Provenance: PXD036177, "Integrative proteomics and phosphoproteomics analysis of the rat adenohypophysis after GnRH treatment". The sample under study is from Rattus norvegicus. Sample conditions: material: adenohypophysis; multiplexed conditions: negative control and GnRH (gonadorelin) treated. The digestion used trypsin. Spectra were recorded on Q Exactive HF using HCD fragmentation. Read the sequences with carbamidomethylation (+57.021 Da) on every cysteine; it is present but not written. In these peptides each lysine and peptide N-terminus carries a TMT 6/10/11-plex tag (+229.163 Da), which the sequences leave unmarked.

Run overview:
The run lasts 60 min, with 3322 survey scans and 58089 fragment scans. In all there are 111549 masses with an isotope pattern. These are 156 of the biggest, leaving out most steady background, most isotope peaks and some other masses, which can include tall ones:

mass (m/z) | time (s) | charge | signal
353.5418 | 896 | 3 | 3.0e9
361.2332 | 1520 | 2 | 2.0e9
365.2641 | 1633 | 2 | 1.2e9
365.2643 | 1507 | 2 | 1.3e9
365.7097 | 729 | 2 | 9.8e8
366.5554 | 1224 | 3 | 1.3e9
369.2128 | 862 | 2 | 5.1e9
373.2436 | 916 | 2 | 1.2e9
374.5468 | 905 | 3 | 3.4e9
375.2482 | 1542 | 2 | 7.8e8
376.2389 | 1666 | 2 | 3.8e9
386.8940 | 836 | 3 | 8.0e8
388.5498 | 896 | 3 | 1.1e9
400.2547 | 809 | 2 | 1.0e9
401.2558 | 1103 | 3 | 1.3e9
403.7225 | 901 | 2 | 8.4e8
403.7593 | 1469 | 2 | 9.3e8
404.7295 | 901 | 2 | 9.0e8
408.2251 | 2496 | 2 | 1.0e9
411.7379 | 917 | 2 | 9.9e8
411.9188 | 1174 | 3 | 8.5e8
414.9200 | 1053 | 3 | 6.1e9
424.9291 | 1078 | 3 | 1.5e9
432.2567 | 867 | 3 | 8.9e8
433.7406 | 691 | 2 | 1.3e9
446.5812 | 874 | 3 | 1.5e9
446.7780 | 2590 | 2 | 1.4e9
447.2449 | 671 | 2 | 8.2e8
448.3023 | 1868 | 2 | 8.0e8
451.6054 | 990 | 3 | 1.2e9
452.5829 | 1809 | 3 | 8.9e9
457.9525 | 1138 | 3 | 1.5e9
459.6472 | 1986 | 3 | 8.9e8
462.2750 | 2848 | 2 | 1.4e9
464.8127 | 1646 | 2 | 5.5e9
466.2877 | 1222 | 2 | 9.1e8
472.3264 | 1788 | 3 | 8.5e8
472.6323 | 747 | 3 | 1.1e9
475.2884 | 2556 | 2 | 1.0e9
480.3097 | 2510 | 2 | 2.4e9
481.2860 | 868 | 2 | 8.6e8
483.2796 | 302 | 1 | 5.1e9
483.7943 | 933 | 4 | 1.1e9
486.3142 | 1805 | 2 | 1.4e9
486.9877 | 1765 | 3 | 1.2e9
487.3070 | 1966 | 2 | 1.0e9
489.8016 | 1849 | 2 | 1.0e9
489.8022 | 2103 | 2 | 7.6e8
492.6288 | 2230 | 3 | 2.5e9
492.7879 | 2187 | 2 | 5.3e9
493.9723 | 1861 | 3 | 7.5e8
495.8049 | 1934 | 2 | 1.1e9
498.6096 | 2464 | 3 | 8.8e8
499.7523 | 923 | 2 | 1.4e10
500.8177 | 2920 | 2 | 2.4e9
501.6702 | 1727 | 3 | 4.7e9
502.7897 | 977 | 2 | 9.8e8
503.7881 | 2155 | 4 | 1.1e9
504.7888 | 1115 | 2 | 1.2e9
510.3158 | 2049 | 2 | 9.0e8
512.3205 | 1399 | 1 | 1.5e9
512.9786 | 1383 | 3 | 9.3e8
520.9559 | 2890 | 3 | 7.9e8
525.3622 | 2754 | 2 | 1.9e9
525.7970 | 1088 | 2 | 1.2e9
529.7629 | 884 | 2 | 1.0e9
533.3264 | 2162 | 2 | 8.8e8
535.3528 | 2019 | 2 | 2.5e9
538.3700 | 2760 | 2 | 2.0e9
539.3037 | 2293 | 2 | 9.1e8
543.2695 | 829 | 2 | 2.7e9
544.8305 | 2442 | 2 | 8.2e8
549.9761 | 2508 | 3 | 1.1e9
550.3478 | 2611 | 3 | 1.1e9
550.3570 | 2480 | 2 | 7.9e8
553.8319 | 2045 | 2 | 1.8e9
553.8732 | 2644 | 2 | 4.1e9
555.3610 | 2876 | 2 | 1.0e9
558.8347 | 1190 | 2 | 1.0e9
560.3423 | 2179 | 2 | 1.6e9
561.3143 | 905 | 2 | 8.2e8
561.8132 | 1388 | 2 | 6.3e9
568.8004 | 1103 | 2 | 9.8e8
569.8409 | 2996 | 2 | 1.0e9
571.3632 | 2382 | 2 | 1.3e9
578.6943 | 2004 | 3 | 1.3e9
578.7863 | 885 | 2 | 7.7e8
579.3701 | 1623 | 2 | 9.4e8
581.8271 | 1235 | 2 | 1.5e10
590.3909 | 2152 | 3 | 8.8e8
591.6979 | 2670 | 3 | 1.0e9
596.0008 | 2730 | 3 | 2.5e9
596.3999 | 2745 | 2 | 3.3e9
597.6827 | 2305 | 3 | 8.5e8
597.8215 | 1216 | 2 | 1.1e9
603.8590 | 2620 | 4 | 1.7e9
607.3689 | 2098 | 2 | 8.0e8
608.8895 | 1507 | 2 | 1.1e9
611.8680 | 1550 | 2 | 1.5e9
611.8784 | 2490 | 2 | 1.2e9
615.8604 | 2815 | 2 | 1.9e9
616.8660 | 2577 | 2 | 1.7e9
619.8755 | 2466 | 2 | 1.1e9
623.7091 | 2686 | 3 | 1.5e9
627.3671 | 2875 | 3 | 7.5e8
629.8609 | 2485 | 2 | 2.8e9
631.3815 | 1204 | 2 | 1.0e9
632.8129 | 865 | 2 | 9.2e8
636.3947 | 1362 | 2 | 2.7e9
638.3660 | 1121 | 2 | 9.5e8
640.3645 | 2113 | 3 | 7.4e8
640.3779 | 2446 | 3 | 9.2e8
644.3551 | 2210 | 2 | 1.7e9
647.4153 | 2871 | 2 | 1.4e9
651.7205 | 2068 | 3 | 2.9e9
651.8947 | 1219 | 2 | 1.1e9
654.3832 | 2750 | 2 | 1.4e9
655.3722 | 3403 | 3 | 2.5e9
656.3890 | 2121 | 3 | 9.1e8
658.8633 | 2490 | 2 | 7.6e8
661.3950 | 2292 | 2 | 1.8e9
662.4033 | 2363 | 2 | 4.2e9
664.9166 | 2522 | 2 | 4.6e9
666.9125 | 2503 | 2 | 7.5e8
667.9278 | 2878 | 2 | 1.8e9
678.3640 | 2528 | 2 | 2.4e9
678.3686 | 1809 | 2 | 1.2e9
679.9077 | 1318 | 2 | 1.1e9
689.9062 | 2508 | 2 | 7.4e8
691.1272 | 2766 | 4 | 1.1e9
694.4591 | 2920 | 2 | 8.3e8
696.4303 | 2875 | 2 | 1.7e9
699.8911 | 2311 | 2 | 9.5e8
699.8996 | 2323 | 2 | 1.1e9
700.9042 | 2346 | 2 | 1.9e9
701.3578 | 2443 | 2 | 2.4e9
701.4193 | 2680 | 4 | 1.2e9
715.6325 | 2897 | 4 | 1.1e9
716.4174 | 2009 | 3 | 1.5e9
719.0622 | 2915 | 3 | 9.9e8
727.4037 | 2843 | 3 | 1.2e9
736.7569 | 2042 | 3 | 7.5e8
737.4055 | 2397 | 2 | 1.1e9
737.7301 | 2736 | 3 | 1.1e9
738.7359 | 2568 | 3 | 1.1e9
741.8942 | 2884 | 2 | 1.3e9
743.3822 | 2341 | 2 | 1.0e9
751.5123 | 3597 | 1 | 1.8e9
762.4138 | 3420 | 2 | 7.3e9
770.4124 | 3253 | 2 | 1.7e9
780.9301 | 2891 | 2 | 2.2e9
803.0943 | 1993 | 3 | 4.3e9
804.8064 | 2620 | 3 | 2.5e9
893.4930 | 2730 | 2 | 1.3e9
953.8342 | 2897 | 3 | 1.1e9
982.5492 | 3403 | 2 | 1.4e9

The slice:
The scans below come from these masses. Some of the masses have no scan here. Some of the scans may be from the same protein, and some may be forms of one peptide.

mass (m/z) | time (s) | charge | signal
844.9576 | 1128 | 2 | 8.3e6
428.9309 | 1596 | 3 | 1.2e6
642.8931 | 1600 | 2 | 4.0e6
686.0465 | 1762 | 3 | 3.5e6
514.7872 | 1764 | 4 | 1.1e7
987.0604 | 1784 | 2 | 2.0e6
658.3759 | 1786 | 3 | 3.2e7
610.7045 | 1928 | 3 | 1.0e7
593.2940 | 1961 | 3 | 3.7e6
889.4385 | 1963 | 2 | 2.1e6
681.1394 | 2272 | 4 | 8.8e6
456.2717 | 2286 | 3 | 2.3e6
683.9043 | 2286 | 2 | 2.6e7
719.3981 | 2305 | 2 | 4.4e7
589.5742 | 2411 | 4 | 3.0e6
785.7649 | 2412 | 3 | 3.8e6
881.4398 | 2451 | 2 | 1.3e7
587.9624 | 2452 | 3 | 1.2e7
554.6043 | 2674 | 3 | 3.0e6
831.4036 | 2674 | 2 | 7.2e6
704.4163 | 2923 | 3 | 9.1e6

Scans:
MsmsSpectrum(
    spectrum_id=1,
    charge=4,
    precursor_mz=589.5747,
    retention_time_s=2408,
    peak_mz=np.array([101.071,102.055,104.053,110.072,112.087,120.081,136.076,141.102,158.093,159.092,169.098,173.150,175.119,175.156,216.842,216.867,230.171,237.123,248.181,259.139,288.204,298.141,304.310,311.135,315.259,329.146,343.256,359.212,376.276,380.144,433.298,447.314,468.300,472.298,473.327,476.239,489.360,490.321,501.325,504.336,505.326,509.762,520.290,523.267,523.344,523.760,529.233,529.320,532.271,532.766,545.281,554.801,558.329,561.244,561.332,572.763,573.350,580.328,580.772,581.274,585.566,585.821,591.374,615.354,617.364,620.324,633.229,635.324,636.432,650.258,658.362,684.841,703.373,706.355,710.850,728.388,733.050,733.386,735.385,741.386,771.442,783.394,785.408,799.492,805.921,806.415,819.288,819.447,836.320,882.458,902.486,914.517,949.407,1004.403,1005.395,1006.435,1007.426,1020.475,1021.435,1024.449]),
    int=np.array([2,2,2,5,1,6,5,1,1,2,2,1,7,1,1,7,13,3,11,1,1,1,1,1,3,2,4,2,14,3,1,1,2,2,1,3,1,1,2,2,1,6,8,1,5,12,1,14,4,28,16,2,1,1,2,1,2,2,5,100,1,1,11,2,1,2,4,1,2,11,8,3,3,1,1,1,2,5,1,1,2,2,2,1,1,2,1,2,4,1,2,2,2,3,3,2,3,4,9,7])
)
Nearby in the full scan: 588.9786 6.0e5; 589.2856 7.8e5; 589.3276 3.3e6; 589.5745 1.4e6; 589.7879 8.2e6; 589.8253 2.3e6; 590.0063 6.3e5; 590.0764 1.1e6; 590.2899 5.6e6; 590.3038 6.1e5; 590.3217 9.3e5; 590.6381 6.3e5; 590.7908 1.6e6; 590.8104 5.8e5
Peptide call: LLGHQQSDMELEIQQK
P(correct): 90%
Source protein: Isoleucine--tRNA ligase, mitochondrial (Iars2, A0A0G2K261)
Matched peaks: 101.07 [Imm-Q], 102.06 [Imm-E], 104.05 [Imm-M], 110.07 [Imm-H], 230.17 [cleaved tag], 315.26 [a1], 343.26 [b1], 376.28 [y1], 504.34 [y2], 554.80 [b8^2], 620.32 [b9^2], 684.84 [b10^2], 741.39 [b11^2]

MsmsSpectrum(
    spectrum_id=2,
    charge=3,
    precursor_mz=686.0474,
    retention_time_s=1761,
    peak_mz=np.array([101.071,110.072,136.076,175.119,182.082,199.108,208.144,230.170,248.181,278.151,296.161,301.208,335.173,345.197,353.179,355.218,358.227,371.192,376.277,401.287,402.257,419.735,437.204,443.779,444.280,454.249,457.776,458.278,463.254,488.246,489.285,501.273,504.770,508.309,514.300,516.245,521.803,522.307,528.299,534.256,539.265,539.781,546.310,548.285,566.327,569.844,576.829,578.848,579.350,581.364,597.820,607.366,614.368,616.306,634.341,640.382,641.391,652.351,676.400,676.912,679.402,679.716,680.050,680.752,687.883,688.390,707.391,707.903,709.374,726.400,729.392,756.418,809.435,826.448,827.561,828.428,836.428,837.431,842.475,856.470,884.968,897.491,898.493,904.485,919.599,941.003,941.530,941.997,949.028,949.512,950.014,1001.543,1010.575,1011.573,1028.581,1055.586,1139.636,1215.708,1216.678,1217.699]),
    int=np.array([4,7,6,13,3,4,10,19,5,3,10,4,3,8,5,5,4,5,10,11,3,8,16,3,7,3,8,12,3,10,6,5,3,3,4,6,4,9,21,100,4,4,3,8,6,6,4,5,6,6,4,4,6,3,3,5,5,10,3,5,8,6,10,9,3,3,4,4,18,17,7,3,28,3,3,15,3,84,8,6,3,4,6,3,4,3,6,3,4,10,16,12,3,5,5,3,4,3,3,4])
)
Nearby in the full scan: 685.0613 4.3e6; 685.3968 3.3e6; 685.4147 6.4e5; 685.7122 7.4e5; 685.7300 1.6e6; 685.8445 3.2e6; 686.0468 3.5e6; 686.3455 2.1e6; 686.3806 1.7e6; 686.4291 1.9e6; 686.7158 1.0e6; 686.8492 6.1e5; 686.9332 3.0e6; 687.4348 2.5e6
Peptide call: DHSKEPPYGADILR
P(correct): 90%
Source protein: Isoleucine--tRNA ligase, mitochondrial (Iars2, A0A0G2K261)
Matched peaks: 110.07 [Imm-H], 136.08 [Imm-Y], 175.12 [y1], 230.17 [cleaved tag], 345.20 [b1], 401.29 [y3], 501.27 [y9^2], 528.30 [b5^2], 576.83 [b6^2], 828.43 [b11^2], 856.47 [y13^2], 884.97 [b12^2], 904.49 [y8], 1001.54 [y9], 1055.59 [b5]

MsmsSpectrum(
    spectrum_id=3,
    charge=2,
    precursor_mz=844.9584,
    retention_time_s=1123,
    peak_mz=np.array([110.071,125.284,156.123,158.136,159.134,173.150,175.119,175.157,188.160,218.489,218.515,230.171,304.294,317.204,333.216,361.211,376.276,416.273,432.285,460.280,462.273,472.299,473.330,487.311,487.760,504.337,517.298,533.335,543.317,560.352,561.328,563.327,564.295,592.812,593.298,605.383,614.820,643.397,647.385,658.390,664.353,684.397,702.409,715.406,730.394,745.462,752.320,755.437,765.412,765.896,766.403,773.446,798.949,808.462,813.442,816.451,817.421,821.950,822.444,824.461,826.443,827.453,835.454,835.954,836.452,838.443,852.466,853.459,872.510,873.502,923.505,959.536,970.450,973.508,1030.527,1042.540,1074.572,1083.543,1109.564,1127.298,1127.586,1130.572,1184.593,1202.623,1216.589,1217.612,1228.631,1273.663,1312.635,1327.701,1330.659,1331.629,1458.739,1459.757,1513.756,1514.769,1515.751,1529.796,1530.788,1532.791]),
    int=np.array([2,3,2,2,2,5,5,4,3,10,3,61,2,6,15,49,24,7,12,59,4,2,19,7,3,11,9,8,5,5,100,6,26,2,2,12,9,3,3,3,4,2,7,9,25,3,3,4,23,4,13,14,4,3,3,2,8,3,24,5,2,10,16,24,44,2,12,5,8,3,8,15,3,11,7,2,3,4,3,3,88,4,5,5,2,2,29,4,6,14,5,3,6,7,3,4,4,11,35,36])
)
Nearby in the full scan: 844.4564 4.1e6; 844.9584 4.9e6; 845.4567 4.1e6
Peptide call: SVAGADSPQSSPK
P(correct): 90%
Source protein: Isoleucine--tRNA ligase, mitochondrial (Iars2, A0A0G2K261)
Matched peaks: 230.17 [cleaved tag], 317.20 [b1], 376.28 [y1], 416.27 [b2], 473.33 [y2], 487.31 [b3], 560.35 [y3], 564.30 [y9-18^2], 592.81 [y10-18^2], 593.30 [y10-17^2], 647.39 [y4], 730.39 [b6], 817.42 [b7], 835.95 [p-18^2], 836.45 [p-17^2], 872.51 [y6], 959.54 [y7], 1042.54 [b9], 1074.57 [y8], 1127.59 [y9-18], 1202.62 [y10], 1216.59 [b11], 1273.66 [y11]

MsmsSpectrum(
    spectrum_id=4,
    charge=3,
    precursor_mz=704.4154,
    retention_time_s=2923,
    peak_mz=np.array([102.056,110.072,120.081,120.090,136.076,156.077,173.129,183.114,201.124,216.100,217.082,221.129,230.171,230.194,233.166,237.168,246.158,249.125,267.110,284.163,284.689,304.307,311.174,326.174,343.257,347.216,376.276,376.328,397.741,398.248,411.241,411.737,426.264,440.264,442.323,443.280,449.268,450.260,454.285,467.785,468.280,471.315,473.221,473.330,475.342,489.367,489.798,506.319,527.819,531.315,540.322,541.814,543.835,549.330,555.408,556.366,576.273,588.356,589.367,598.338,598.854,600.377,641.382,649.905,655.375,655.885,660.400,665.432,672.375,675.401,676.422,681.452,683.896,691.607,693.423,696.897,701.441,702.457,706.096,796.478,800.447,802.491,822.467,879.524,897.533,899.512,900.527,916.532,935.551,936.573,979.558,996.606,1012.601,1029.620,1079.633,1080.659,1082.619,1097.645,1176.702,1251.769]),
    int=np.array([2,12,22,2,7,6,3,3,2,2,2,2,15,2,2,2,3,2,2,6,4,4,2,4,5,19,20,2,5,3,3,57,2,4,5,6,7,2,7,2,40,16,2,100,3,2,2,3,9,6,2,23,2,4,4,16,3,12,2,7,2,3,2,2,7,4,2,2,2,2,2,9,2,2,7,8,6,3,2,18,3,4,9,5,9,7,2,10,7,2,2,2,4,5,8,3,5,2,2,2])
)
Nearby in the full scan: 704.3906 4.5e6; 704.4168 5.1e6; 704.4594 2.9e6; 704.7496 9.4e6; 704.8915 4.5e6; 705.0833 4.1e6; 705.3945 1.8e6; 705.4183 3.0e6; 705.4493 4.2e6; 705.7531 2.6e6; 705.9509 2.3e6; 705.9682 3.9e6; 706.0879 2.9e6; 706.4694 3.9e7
Peptide call: NVIHELFLNTLDPK
P(correct): 99%
Source protein: Acyl-CoA thioesterase 9 (Acot9, F7ETS0)
Matched peaks: 102.06 [Imm-E], 110.07 [Imm-H], 120.08 [Imm-F], 216.10 [int NT], 230.17 [cleaved tag], 237.17 [y2^2], 267.11 [int HE], 326.17 [int LDP], 347.22 [b4^2], 376.28 [y1], 411.74 [b5^2], 443.28 [b2], 450.26 [y6-17^2], 468.28 [b6^2], 473.33 [y2], 541.81 [b7^2], 556.37 [b3], 588.36 [y3], 655.38 [b9^2], 665.43 [a4], 693.42 [b4], 696.90 [b10-18^2], 701.44 [y4], 802.49 [y5], 822.47 [b5], 899.51 [y6-17], 916.53 [y6], 935.55 [b6], 1029.62 [y7], 1082.62 [b7]

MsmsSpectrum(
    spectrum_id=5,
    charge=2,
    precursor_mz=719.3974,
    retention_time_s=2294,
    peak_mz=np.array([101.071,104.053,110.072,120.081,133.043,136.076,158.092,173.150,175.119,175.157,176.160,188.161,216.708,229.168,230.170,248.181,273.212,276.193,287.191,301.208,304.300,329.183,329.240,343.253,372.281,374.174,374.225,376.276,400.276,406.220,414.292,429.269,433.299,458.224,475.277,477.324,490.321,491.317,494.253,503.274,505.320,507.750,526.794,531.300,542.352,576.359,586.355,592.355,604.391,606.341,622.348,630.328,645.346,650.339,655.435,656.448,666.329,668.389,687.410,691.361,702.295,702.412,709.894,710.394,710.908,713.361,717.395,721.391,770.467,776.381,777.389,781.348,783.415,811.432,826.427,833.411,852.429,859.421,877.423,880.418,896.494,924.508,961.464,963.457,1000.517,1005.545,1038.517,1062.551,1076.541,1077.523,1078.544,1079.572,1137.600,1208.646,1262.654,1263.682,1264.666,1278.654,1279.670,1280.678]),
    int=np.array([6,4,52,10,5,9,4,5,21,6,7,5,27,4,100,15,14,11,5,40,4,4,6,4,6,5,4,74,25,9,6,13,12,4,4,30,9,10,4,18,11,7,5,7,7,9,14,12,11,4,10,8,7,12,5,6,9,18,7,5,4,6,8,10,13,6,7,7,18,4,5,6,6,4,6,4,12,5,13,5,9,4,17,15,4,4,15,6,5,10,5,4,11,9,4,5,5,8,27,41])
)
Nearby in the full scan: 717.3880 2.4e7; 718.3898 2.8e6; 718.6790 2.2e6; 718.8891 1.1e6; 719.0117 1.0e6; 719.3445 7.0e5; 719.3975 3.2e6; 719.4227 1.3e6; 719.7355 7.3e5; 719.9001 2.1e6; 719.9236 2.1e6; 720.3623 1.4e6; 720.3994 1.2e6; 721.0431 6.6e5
Peptide call: AVWMEDTK
P(correct): 99%
Source protein: Acyl-CoA thioesterase 9 (Acot9, F7ETS0)
Matched peaks: 104.05 [Imm-M], 230.17 [cleaved tag], 273.21 [a1], 301.21 [b1], 372.28 [a2], 376.28 [y1], 400.28 [b2], 477.32 [y2], 586.36 [b3], 592.36 [y3], 710.39 [p-18^2], 717.40 [b4], 721.39 [y4], 852.43 [y5], 961.46 [b6], 1038.52 [y6]
Probably mixed in: AQLLDYEK/2 at m/z 719.42, with 429.27 [b2], 505.32 [y2], 542.35 [b3], 655.44 [b4], 770.47 [b5], 896.49 [y5]

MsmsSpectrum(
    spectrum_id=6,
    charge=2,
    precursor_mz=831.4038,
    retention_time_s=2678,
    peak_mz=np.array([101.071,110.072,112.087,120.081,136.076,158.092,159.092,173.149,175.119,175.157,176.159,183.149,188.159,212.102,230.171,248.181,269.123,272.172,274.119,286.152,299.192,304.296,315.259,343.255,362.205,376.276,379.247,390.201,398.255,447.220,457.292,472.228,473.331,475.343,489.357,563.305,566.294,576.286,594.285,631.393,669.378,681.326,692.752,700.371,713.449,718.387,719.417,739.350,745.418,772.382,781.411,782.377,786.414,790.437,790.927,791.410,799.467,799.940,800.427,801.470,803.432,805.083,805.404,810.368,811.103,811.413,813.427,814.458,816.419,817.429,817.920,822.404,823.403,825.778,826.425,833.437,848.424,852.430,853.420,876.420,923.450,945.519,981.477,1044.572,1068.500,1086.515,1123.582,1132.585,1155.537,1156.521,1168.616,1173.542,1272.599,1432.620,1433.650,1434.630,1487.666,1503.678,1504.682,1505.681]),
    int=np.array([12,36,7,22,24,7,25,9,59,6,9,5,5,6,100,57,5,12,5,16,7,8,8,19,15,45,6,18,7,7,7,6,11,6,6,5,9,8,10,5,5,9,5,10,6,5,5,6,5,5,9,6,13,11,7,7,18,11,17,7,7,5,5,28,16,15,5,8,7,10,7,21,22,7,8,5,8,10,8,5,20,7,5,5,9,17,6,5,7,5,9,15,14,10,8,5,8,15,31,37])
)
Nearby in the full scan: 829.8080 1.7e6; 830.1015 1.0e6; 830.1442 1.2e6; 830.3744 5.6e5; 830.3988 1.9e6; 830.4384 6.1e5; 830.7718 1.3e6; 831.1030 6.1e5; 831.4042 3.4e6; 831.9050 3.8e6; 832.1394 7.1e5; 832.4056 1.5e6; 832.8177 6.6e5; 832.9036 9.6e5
Peptide call: CGFSELYSWQR
P(correct): 99%
Source protein: Isoleucine--tRNA ligase, mitochondrial (Iars2, A0A0G2K261)
Matched peaks: 101.07 [Imm-Q], 112.09 [Imm-R-17], 120.08 [Imm-F], 136.08 [Imm-Y], 158.09 [y1-17], 159.09 [Imm-W], 175.12 [y1], 230.17 [cleaved tag], 286.15 [y2-17], 362.21 [a1], 390.20 [b1], 447.22 [b2], 472.23 [y3-17], 566.29 [a3], 576.29 [y4], 594.29 [b3], 681.33 [b4], 739.35 [y5], 810.37 [b5], 822.40 [p-18^2], 852.43 [y6], 923.45 [b6], 981.48 [y7], 1068.50 [y8], 1086.52 [b7], 1155.54 [b8-18], 1173.54 [b8], 1272.60 [y10], 1487.67 [b10]

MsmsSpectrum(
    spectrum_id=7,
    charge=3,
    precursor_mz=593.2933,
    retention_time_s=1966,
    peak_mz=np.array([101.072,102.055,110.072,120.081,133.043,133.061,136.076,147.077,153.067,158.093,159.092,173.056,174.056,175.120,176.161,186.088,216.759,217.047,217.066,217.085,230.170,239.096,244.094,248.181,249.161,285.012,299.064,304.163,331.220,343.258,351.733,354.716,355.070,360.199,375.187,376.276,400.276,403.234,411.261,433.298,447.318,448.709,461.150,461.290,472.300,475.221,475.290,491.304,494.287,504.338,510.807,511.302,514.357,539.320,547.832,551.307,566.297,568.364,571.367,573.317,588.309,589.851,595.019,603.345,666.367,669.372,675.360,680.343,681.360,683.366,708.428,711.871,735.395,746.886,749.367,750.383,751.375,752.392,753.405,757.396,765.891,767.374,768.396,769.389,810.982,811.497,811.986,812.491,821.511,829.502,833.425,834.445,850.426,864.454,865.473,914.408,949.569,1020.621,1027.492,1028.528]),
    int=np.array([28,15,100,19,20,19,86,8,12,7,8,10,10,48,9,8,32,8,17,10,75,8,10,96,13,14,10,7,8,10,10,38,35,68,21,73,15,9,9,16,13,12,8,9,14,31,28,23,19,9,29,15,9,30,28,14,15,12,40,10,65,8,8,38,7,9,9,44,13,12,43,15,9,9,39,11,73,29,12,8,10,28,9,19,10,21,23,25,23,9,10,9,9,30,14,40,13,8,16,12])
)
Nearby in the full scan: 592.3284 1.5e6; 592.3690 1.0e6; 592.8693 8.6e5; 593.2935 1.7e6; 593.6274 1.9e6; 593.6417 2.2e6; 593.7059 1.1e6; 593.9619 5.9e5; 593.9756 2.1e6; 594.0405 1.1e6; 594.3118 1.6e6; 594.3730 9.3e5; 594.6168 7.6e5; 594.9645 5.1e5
Peptide call: TYGESM(+15.99)LYLDGQR
P(correct): 99%
Source protein: Acyl-CoA thioesterase 9 (Acot9, F7ETS0)
Matched peaks: 101.07 [Imm-Q], 102.06 [Imm-E], 136.08 [Imm-Y], 158.09 [y1-17], 175.12 [y1], 230.17 [cleaved tag], 331.22 [b1], 360.20 [y3], 475.22 [y4], 494.29 [b2], 551.31 [b3], 588.31 [y5], 680.34 [b4], 749.37 [b5-18], 751.38 [y6], 767.37 [b5], 864.45 [y7], 914.41 [b6], 1027.49 [b7]

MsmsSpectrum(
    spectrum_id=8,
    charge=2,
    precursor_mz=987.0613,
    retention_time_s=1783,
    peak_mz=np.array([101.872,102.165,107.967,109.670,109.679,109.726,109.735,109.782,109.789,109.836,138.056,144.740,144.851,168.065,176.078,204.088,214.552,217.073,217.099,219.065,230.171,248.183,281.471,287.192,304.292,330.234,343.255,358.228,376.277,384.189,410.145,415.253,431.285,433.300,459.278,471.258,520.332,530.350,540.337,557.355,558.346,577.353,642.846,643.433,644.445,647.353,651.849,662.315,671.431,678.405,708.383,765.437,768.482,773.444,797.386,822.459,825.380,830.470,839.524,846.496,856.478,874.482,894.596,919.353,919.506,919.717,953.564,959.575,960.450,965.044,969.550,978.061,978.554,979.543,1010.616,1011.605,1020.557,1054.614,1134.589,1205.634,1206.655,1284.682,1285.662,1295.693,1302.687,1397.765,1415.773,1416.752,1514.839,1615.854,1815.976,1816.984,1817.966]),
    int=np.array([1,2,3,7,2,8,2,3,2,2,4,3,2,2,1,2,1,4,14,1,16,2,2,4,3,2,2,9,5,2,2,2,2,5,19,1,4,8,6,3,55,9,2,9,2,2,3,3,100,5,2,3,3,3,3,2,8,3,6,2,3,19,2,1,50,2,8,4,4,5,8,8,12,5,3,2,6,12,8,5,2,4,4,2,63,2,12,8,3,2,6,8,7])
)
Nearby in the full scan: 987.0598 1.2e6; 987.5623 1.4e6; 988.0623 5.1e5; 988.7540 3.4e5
Peptide call: GATVLPANTPGSTGSGK
P(correct): 99%
Source protein: Oxysterol-binding protein (Osbp, D4A9D8)
Matched peaks: 230.17 [cleaved tag], 287.19 [b1], 330.23 [a2], 358.23 [b2], 376.28 [y1], 384.19 [int PANT], 431.29 [a3], 433.30 [y2], 459.28 [b3], 520.33 [y3], 530.35 [a4], 540.34 [b4-18], 558.35 [b4], 577.35 [y4], 642.85 [y12-18^2], 643.43 [a5], 651.85 [y12^2], 671.43 [b5], 678.41 [y5], 708.38 [y13^2], 765.44 [y6], 768.48 [b6], 822.46 [y7], 839.52 [b7], 919.51 [y8], 953.56 [b8], 978.06 [p-18^2], 978.55 [p-17^2], 1020.56 [y9], 1054.61 [b9], 1134.59 [y10], 1205.63 [y11], 1284.68 [y12-18], 1285.66 [y12-17], 1302.69 [y12], 1397.77 [y13-18], 1415.77 [y13], 1514.84 [y14]

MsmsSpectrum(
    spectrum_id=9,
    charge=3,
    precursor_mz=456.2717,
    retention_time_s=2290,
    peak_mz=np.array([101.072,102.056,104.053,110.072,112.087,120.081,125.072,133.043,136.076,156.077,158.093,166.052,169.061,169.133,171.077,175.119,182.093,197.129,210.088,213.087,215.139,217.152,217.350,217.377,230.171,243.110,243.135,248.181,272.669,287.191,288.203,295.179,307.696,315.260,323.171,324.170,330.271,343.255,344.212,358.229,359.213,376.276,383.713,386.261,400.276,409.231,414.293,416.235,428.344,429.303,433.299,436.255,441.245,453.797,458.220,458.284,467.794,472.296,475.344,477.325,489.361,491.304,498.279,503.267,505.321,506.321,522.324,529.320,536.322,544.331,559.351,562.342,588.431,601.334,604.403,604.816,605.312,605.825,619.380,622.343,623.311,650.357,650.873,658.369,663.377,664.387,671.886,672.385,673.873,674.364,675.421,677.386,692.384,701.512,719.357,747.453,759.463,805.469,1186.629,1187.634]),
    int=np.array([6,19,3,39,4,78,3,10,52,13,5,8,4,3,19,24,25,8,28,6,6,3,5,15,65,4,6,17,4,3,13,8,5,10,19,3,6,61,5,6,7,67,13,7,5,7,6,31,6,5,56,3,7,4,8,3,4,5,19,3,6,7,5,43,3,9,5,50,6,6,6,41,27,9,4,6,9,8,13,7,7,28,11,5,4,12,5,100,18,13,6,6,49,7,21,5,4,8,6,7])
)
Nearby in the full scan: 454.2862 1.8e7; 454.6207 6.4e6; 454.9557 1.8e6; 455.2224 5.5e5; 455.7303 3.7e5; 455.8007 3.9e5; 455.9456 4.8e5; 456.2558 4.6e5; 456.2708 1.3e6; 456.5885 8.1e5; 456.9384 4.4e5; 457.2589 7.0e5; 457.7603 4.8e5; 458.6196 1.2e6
Peptide call: ADLYLEGK
P(correct): 98%
Source protein: Isoleucine--tRNA ligase, mitochondrial (Iars2, A0A0G2K261)
Matched peaks: 102.06 [Imm-E], 136.08 [Imm-Y], 217.15 [y2^2], 230.17 [cleaved tag], 272.67 [y3-18^2], 376.28 [y1], 416.24 [b2], 433.30 [y2], 529.32 [b3], 544.33 [y3-18], 562.34 [y3], 664.39 [a4], 675.42 [y4], 692.38 [b4], 805.47 [b5]

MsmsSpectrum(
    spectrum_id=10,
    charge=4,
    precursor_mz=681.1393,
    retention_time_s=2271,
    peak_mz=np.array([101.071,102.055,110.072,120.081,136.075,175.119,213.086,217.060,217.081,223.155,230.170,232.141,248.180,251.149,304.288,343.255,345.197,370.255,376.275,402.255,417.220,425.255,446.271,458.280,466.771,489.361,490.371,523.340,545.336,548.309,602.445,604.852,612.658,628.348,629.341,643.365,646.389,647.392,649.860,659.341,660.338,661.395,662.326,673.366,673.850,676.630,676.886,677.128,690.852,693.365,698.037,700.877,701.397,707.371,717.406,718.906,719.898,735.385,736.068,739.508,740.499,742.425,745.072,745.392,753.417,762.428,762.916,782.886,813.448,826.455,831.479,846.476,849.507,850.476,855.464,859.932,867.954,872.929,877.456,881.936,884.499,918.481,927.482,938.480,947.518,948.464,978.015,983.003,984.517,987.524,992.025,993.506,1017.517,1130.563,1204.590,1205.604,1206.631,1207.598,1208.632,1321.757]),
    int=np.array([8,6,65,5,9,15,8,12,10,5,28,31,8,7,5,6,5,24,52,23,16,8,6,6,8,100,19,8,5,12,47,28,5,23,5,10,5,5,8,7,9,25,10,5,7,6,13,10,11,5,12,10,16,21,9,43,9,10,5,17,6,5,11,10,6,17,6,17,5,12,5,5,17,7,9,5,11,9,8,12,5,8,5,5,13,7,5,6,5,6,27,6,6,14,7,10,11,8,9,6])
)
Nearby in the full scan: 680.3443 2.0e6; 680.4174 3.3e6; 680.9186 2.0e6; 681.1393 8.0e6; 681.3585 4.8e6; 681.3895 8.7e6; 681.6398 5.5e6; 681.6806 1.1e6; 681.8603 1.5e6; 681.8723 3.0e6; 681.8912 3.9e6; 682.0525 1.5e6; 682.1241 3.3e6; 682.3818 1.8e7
Peptide call: TKDEYLIN(+0.98)SQTTEHIIK
P(correct): 99%
Source protein: Isoleucine--tRNA ligase, mitochondrial (Iars2, A0A0G2K261)
Matched peaks: 101.07 [Imm-Q], 102.06 [Imm-E], 110.07 [Imm-H], 136.08 [Imm-Y], 223.16 [int HI-28], 230.17 [cleaved tag], 251.15 [int HI], 370.26 [y4^2], 376.28 [y1], 402.26 [b3^2], 466.77 [b4^2], 489.36 [y2], 548.31 [b5^2], 602.45 [y3], 604.85 [b6^2], 643.37 [y9^2], 661.40 [b7^2], 676.63 [p-18^4], 676.89 [p-17^4], 700.88 [y10^2], 707.37 [b14^3], 718.91 [b8^2], 739.51 [y4], 745.07 [b15^3], 753.42 [b9-18^2], 762.43 [b9^2], 826.46 [b10^2], 867.95 [b11-18^2], 918.48 [b12-18^2], 927.48 [b12^2], 983.00 [b13-18^2], 992.03 [b13^2], 1017.52 [y15^2], 1321.76 [b7]

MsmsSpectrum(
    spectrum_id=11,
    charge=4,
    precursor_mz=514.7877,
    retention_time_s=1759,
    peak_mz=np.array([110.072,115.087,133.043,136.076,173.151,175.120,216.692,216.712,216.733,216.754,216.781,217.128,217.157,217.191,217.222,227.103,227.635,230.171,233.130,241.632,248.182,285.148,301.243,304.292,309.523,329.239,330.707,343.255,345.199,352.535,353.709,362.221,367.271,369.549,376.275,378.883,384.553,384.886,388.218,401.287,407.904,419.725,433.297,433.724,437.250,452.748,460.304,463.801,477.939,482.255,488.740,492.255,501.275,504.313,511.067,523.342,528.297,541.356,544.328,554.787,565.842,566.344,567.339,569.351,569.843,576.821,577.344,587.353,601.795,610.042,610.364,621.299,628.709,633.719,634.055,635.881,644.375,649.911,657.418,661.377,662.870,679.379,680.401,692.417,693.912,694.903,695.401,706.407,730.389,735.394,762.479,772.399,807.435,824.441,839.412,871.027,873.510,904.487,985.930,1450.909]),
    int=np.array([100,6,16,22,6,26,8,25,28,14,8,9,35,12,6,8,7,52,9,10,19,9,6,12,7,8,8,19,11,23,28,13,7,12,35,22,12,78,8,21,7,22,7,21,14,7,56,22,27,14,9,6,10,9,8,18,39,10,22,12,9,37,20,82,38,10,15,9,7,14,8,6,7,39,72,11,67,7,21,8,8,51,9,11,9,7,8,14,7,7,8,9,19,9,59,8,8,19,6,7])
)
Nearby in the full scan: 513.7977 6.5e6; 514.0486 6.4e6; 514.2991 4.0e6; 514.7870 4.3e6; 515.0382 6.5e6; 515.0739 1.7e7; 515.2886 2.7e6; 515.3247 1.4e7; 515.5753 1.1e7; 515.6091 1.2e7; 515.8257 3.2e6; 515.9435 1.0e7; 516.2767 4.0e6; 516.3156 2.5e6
The same neutral mass as scan 2, at another charge and at about the same time. Shared peaks include that scan's b1, b5^2, b6^2, y1, y3, y8 and y9^2.
Peptide call: DHSKEPPYGADILR
P(correct): 99%
Source protein: Isoleucine--tRNA ligase, mitochondrial (Iars2, A0A0G2K261)
Matched peaks: 110.07 [Imm-H], 136.08 [Imm-Y], 175.12 [y1], 230.17 [cleaved tag], 241.63 [b2^2], 285.15 [b3^2], 309.52 [b4^3], 345.20 [b1], 352.54 [b5^3], 384.89 [b6^3], 401.29 [y3], 452.75 [y8^2], 482.26 [b2], 501.28 [y9^2], 528.30 [b5^2], 576.82 [b6^2], 587.35 [y5], 644.38 [y6], 735.39 [b9^2], 807.44 [y7], 904.49 [y8]
Probably mixed in: LPEHCIEYVR/3 at m/z 515.61, with 437.25 [y3], 569.35 [b3], 679.38 [y5], 706.41 [b4], 839.41 [y6]

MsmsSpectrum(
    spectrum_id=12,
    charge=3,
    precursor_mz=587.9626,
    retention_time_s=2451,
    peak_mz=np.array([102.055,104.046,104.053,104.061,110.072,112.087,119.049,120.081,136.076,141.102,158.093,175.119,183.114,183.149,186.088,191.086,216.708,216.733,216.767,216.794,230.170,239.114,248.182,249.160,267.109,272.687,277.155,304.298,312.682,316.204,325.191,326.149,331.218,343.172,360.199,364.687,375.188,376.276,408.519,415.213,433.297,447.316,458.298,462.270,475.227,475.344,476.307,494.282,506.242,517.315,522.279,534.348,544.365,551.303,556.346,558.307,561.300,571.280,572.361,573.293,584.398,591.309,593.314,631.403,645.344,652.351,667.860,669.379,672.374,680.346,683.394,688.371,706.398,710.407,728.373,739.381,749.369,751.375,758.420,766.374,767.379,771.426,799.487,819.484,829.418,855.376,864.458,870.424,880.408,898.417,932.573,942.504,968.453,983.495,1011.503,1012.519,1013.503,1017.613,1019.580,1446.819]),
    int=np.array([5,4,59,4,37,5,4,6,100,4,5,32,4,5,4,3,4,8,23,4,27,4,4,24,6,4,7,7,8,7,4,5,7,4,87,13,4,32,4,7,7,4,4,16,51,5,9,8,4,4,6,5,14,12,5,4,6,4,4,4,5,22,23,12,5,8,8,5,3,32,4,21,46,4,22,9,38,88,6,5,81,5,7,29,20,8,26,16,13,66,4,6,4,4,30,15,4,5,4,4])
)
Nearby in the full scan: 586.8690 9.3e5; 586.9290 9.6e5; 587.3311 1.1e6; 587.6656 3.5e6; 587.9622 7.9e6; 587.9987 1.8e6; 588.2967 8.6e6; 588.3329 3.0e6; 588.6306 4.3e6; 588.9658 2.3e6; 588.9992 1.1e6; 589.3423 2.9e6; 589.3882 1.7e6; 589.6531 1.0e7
Relative to scan 7, the neutral mass is about 15.99 Da lighter. Recurring here: that scan's b3, b4, b5, y1, y3, y4, y6 and y7. Moved by the same mass: that scan's b6 to 898.42, b7 to 1011.50.
Peptide call: TYGESMLYLDGQR
P(correct): 99%
Source protein: Acyl-CoA thioesterase 9 (Acot9, F7ETS0)
Matched peaks: 102.06 [Imm-E], 104.05 [Imm-M], 112.09 [Imm-R-17], 136.08 [Imm-Y], 158.09 [y1-17], 175.12 [y1], 186.09 [int GQ], 230.17 [cleaved tag], 249.16 [int LY-28], 277.16 [int LY], 331.22 [b1], 343.17 [y3-17], 360.20 [y3], 475.23 [y4], 494.28 [b2], 551.30 [b3], 571.28 [y5-17], 652.35 [a4], 680.35 [b4], 739.38 [a5], 749.37 [b5-18], 751.38 [y6], 767.38 [b5], 864.46 [y7], 870.42 [a6], 880.41 [b6-18], 898.42 [b6], 1011.50 [b7]
Probably mixed in: YEALLLTHESSIR/3 at m/z 587.67, with 462.27 [y4], 522.28 [b2], 591.31 [y5], 593.31 [b3], 706.40 [b4], 728.37 [y6], 819.48 [b5], 829.42 [y7], 942.50 [y8]

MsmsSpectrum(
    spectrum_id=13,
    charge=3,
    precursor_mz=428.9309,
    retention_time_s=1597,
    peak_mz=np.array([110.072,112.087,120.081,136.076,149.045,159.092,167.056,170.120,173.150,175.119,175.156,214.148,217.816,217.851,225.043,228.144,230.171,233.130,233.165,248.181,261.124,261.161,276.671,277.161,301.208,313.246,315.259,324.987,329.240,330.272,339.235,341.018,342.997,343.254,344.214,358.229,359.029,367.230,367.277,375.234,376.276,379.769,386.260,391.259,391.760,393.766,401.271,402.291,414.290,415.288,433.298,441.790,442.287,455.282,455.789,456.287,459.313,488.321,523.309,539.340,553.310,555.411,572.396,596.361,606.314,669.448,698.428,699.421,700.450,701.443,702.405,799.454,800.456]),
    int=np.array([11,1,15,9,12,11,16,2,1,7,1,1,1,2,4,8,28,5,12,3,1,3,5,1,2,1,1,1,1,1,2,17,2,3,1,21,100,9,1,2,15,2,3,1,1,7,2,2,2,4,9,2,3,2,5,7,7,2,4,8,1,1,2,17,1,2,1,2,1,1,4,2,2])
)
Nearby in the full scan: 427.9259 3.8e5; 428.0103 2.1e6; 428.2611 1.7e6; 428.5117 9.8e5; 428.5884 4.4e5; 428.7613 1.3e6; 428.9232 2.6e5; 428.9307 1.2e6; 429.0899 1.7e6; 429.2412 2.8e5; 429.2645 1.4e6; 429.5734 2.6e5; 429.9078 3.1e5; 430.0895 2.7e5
Peptide call: QPPPLM(+15.99)K
P(correct): 90%
Source protein: Tumor protein p53-inducible protein 11 (Tp53i11, B3DMA0)
Matched peaks: 230.17 [cleaved tag], 358.23 [b1], 367.23 [y4^2], 376.28 [y1], 455.28 [b2], 459.31 [y2-64], 523.31 [y2], 572.40 [y3-64], 669.45 [y4-64]

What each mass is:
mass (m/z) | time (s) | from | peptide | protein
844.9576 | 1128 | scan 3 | SVAGADSPQSSPK | Iars2
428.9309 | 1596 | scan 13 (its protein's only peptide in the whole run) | QPPPLM(+15.99)K | Tp53i11 (rests on one peptide)
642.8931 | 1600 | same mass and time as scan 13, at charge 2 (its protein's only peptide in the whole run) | QPPPLM(+15.99)K | Tp53i11 (rests on one peptide)
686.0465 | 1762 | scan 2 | DHSKEPPYGADILR | Iars2
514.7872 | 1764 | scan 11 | DHSKEPPYGADILR | Iars2
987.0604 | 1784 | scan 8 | GATVLPANTPGSTGSGK | Osbp
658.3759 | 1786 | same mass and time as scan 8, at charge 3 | GATVLPANTPGSTGSGK | Osbp
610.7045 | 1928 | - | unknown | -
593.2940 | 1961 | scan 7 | TYGESM(+15.99)LYLDGQR | Acot9
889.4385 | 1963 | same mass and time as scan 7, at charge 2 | TYGESM(+15.99)LYLDGQR | Acot9
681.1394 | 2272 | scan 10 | TKDEYLIN(+0.98)SQTTEHIIK | Iars2
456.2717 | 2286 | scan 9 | ADLYLEGK | Iars2
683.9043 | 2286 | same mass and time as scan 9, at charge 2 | ADLYLEGK | Iars2
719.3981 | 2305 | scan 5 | AVWMEDTK | Acot9
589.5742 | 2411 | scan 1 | LLGHQQSDMELEIQQK | Iars2
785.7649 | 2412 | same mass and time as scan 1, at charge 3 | LLGHQQSDMELEIQQK | Iars2
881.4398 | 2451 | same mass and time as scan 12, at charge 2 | TYGESMLYLDGQR | Acot9
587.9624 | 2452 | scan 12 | TYGESMLYLDGQR | Acot9
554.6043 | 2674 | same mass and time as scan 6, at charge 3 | CGFSELYSWQR | Iars2
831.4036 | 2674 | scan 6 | CGFSELYSWQR | Iars2
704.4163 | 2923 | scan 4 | NVIHELFLNTLDPK | Acot9

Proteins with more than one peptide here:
- Scans 1, 2, 3, 6, 9, 10 and 11: 6 peptides of Isoleucine--tRNA ligase, mitochondrial (Iars2, A0A0G2K261). These scans cover residues 44-56, 75-101, 539-555, 618-625 and 684-697 of its 986 residues.
- Scans 4, 5, 7 and 12: 3 peptides of Acyl-CoA thioesterase 9 (Acot9, F7ETS0). These scans cover residues 265-278, 291-298 and 414-426 of its 445 residues.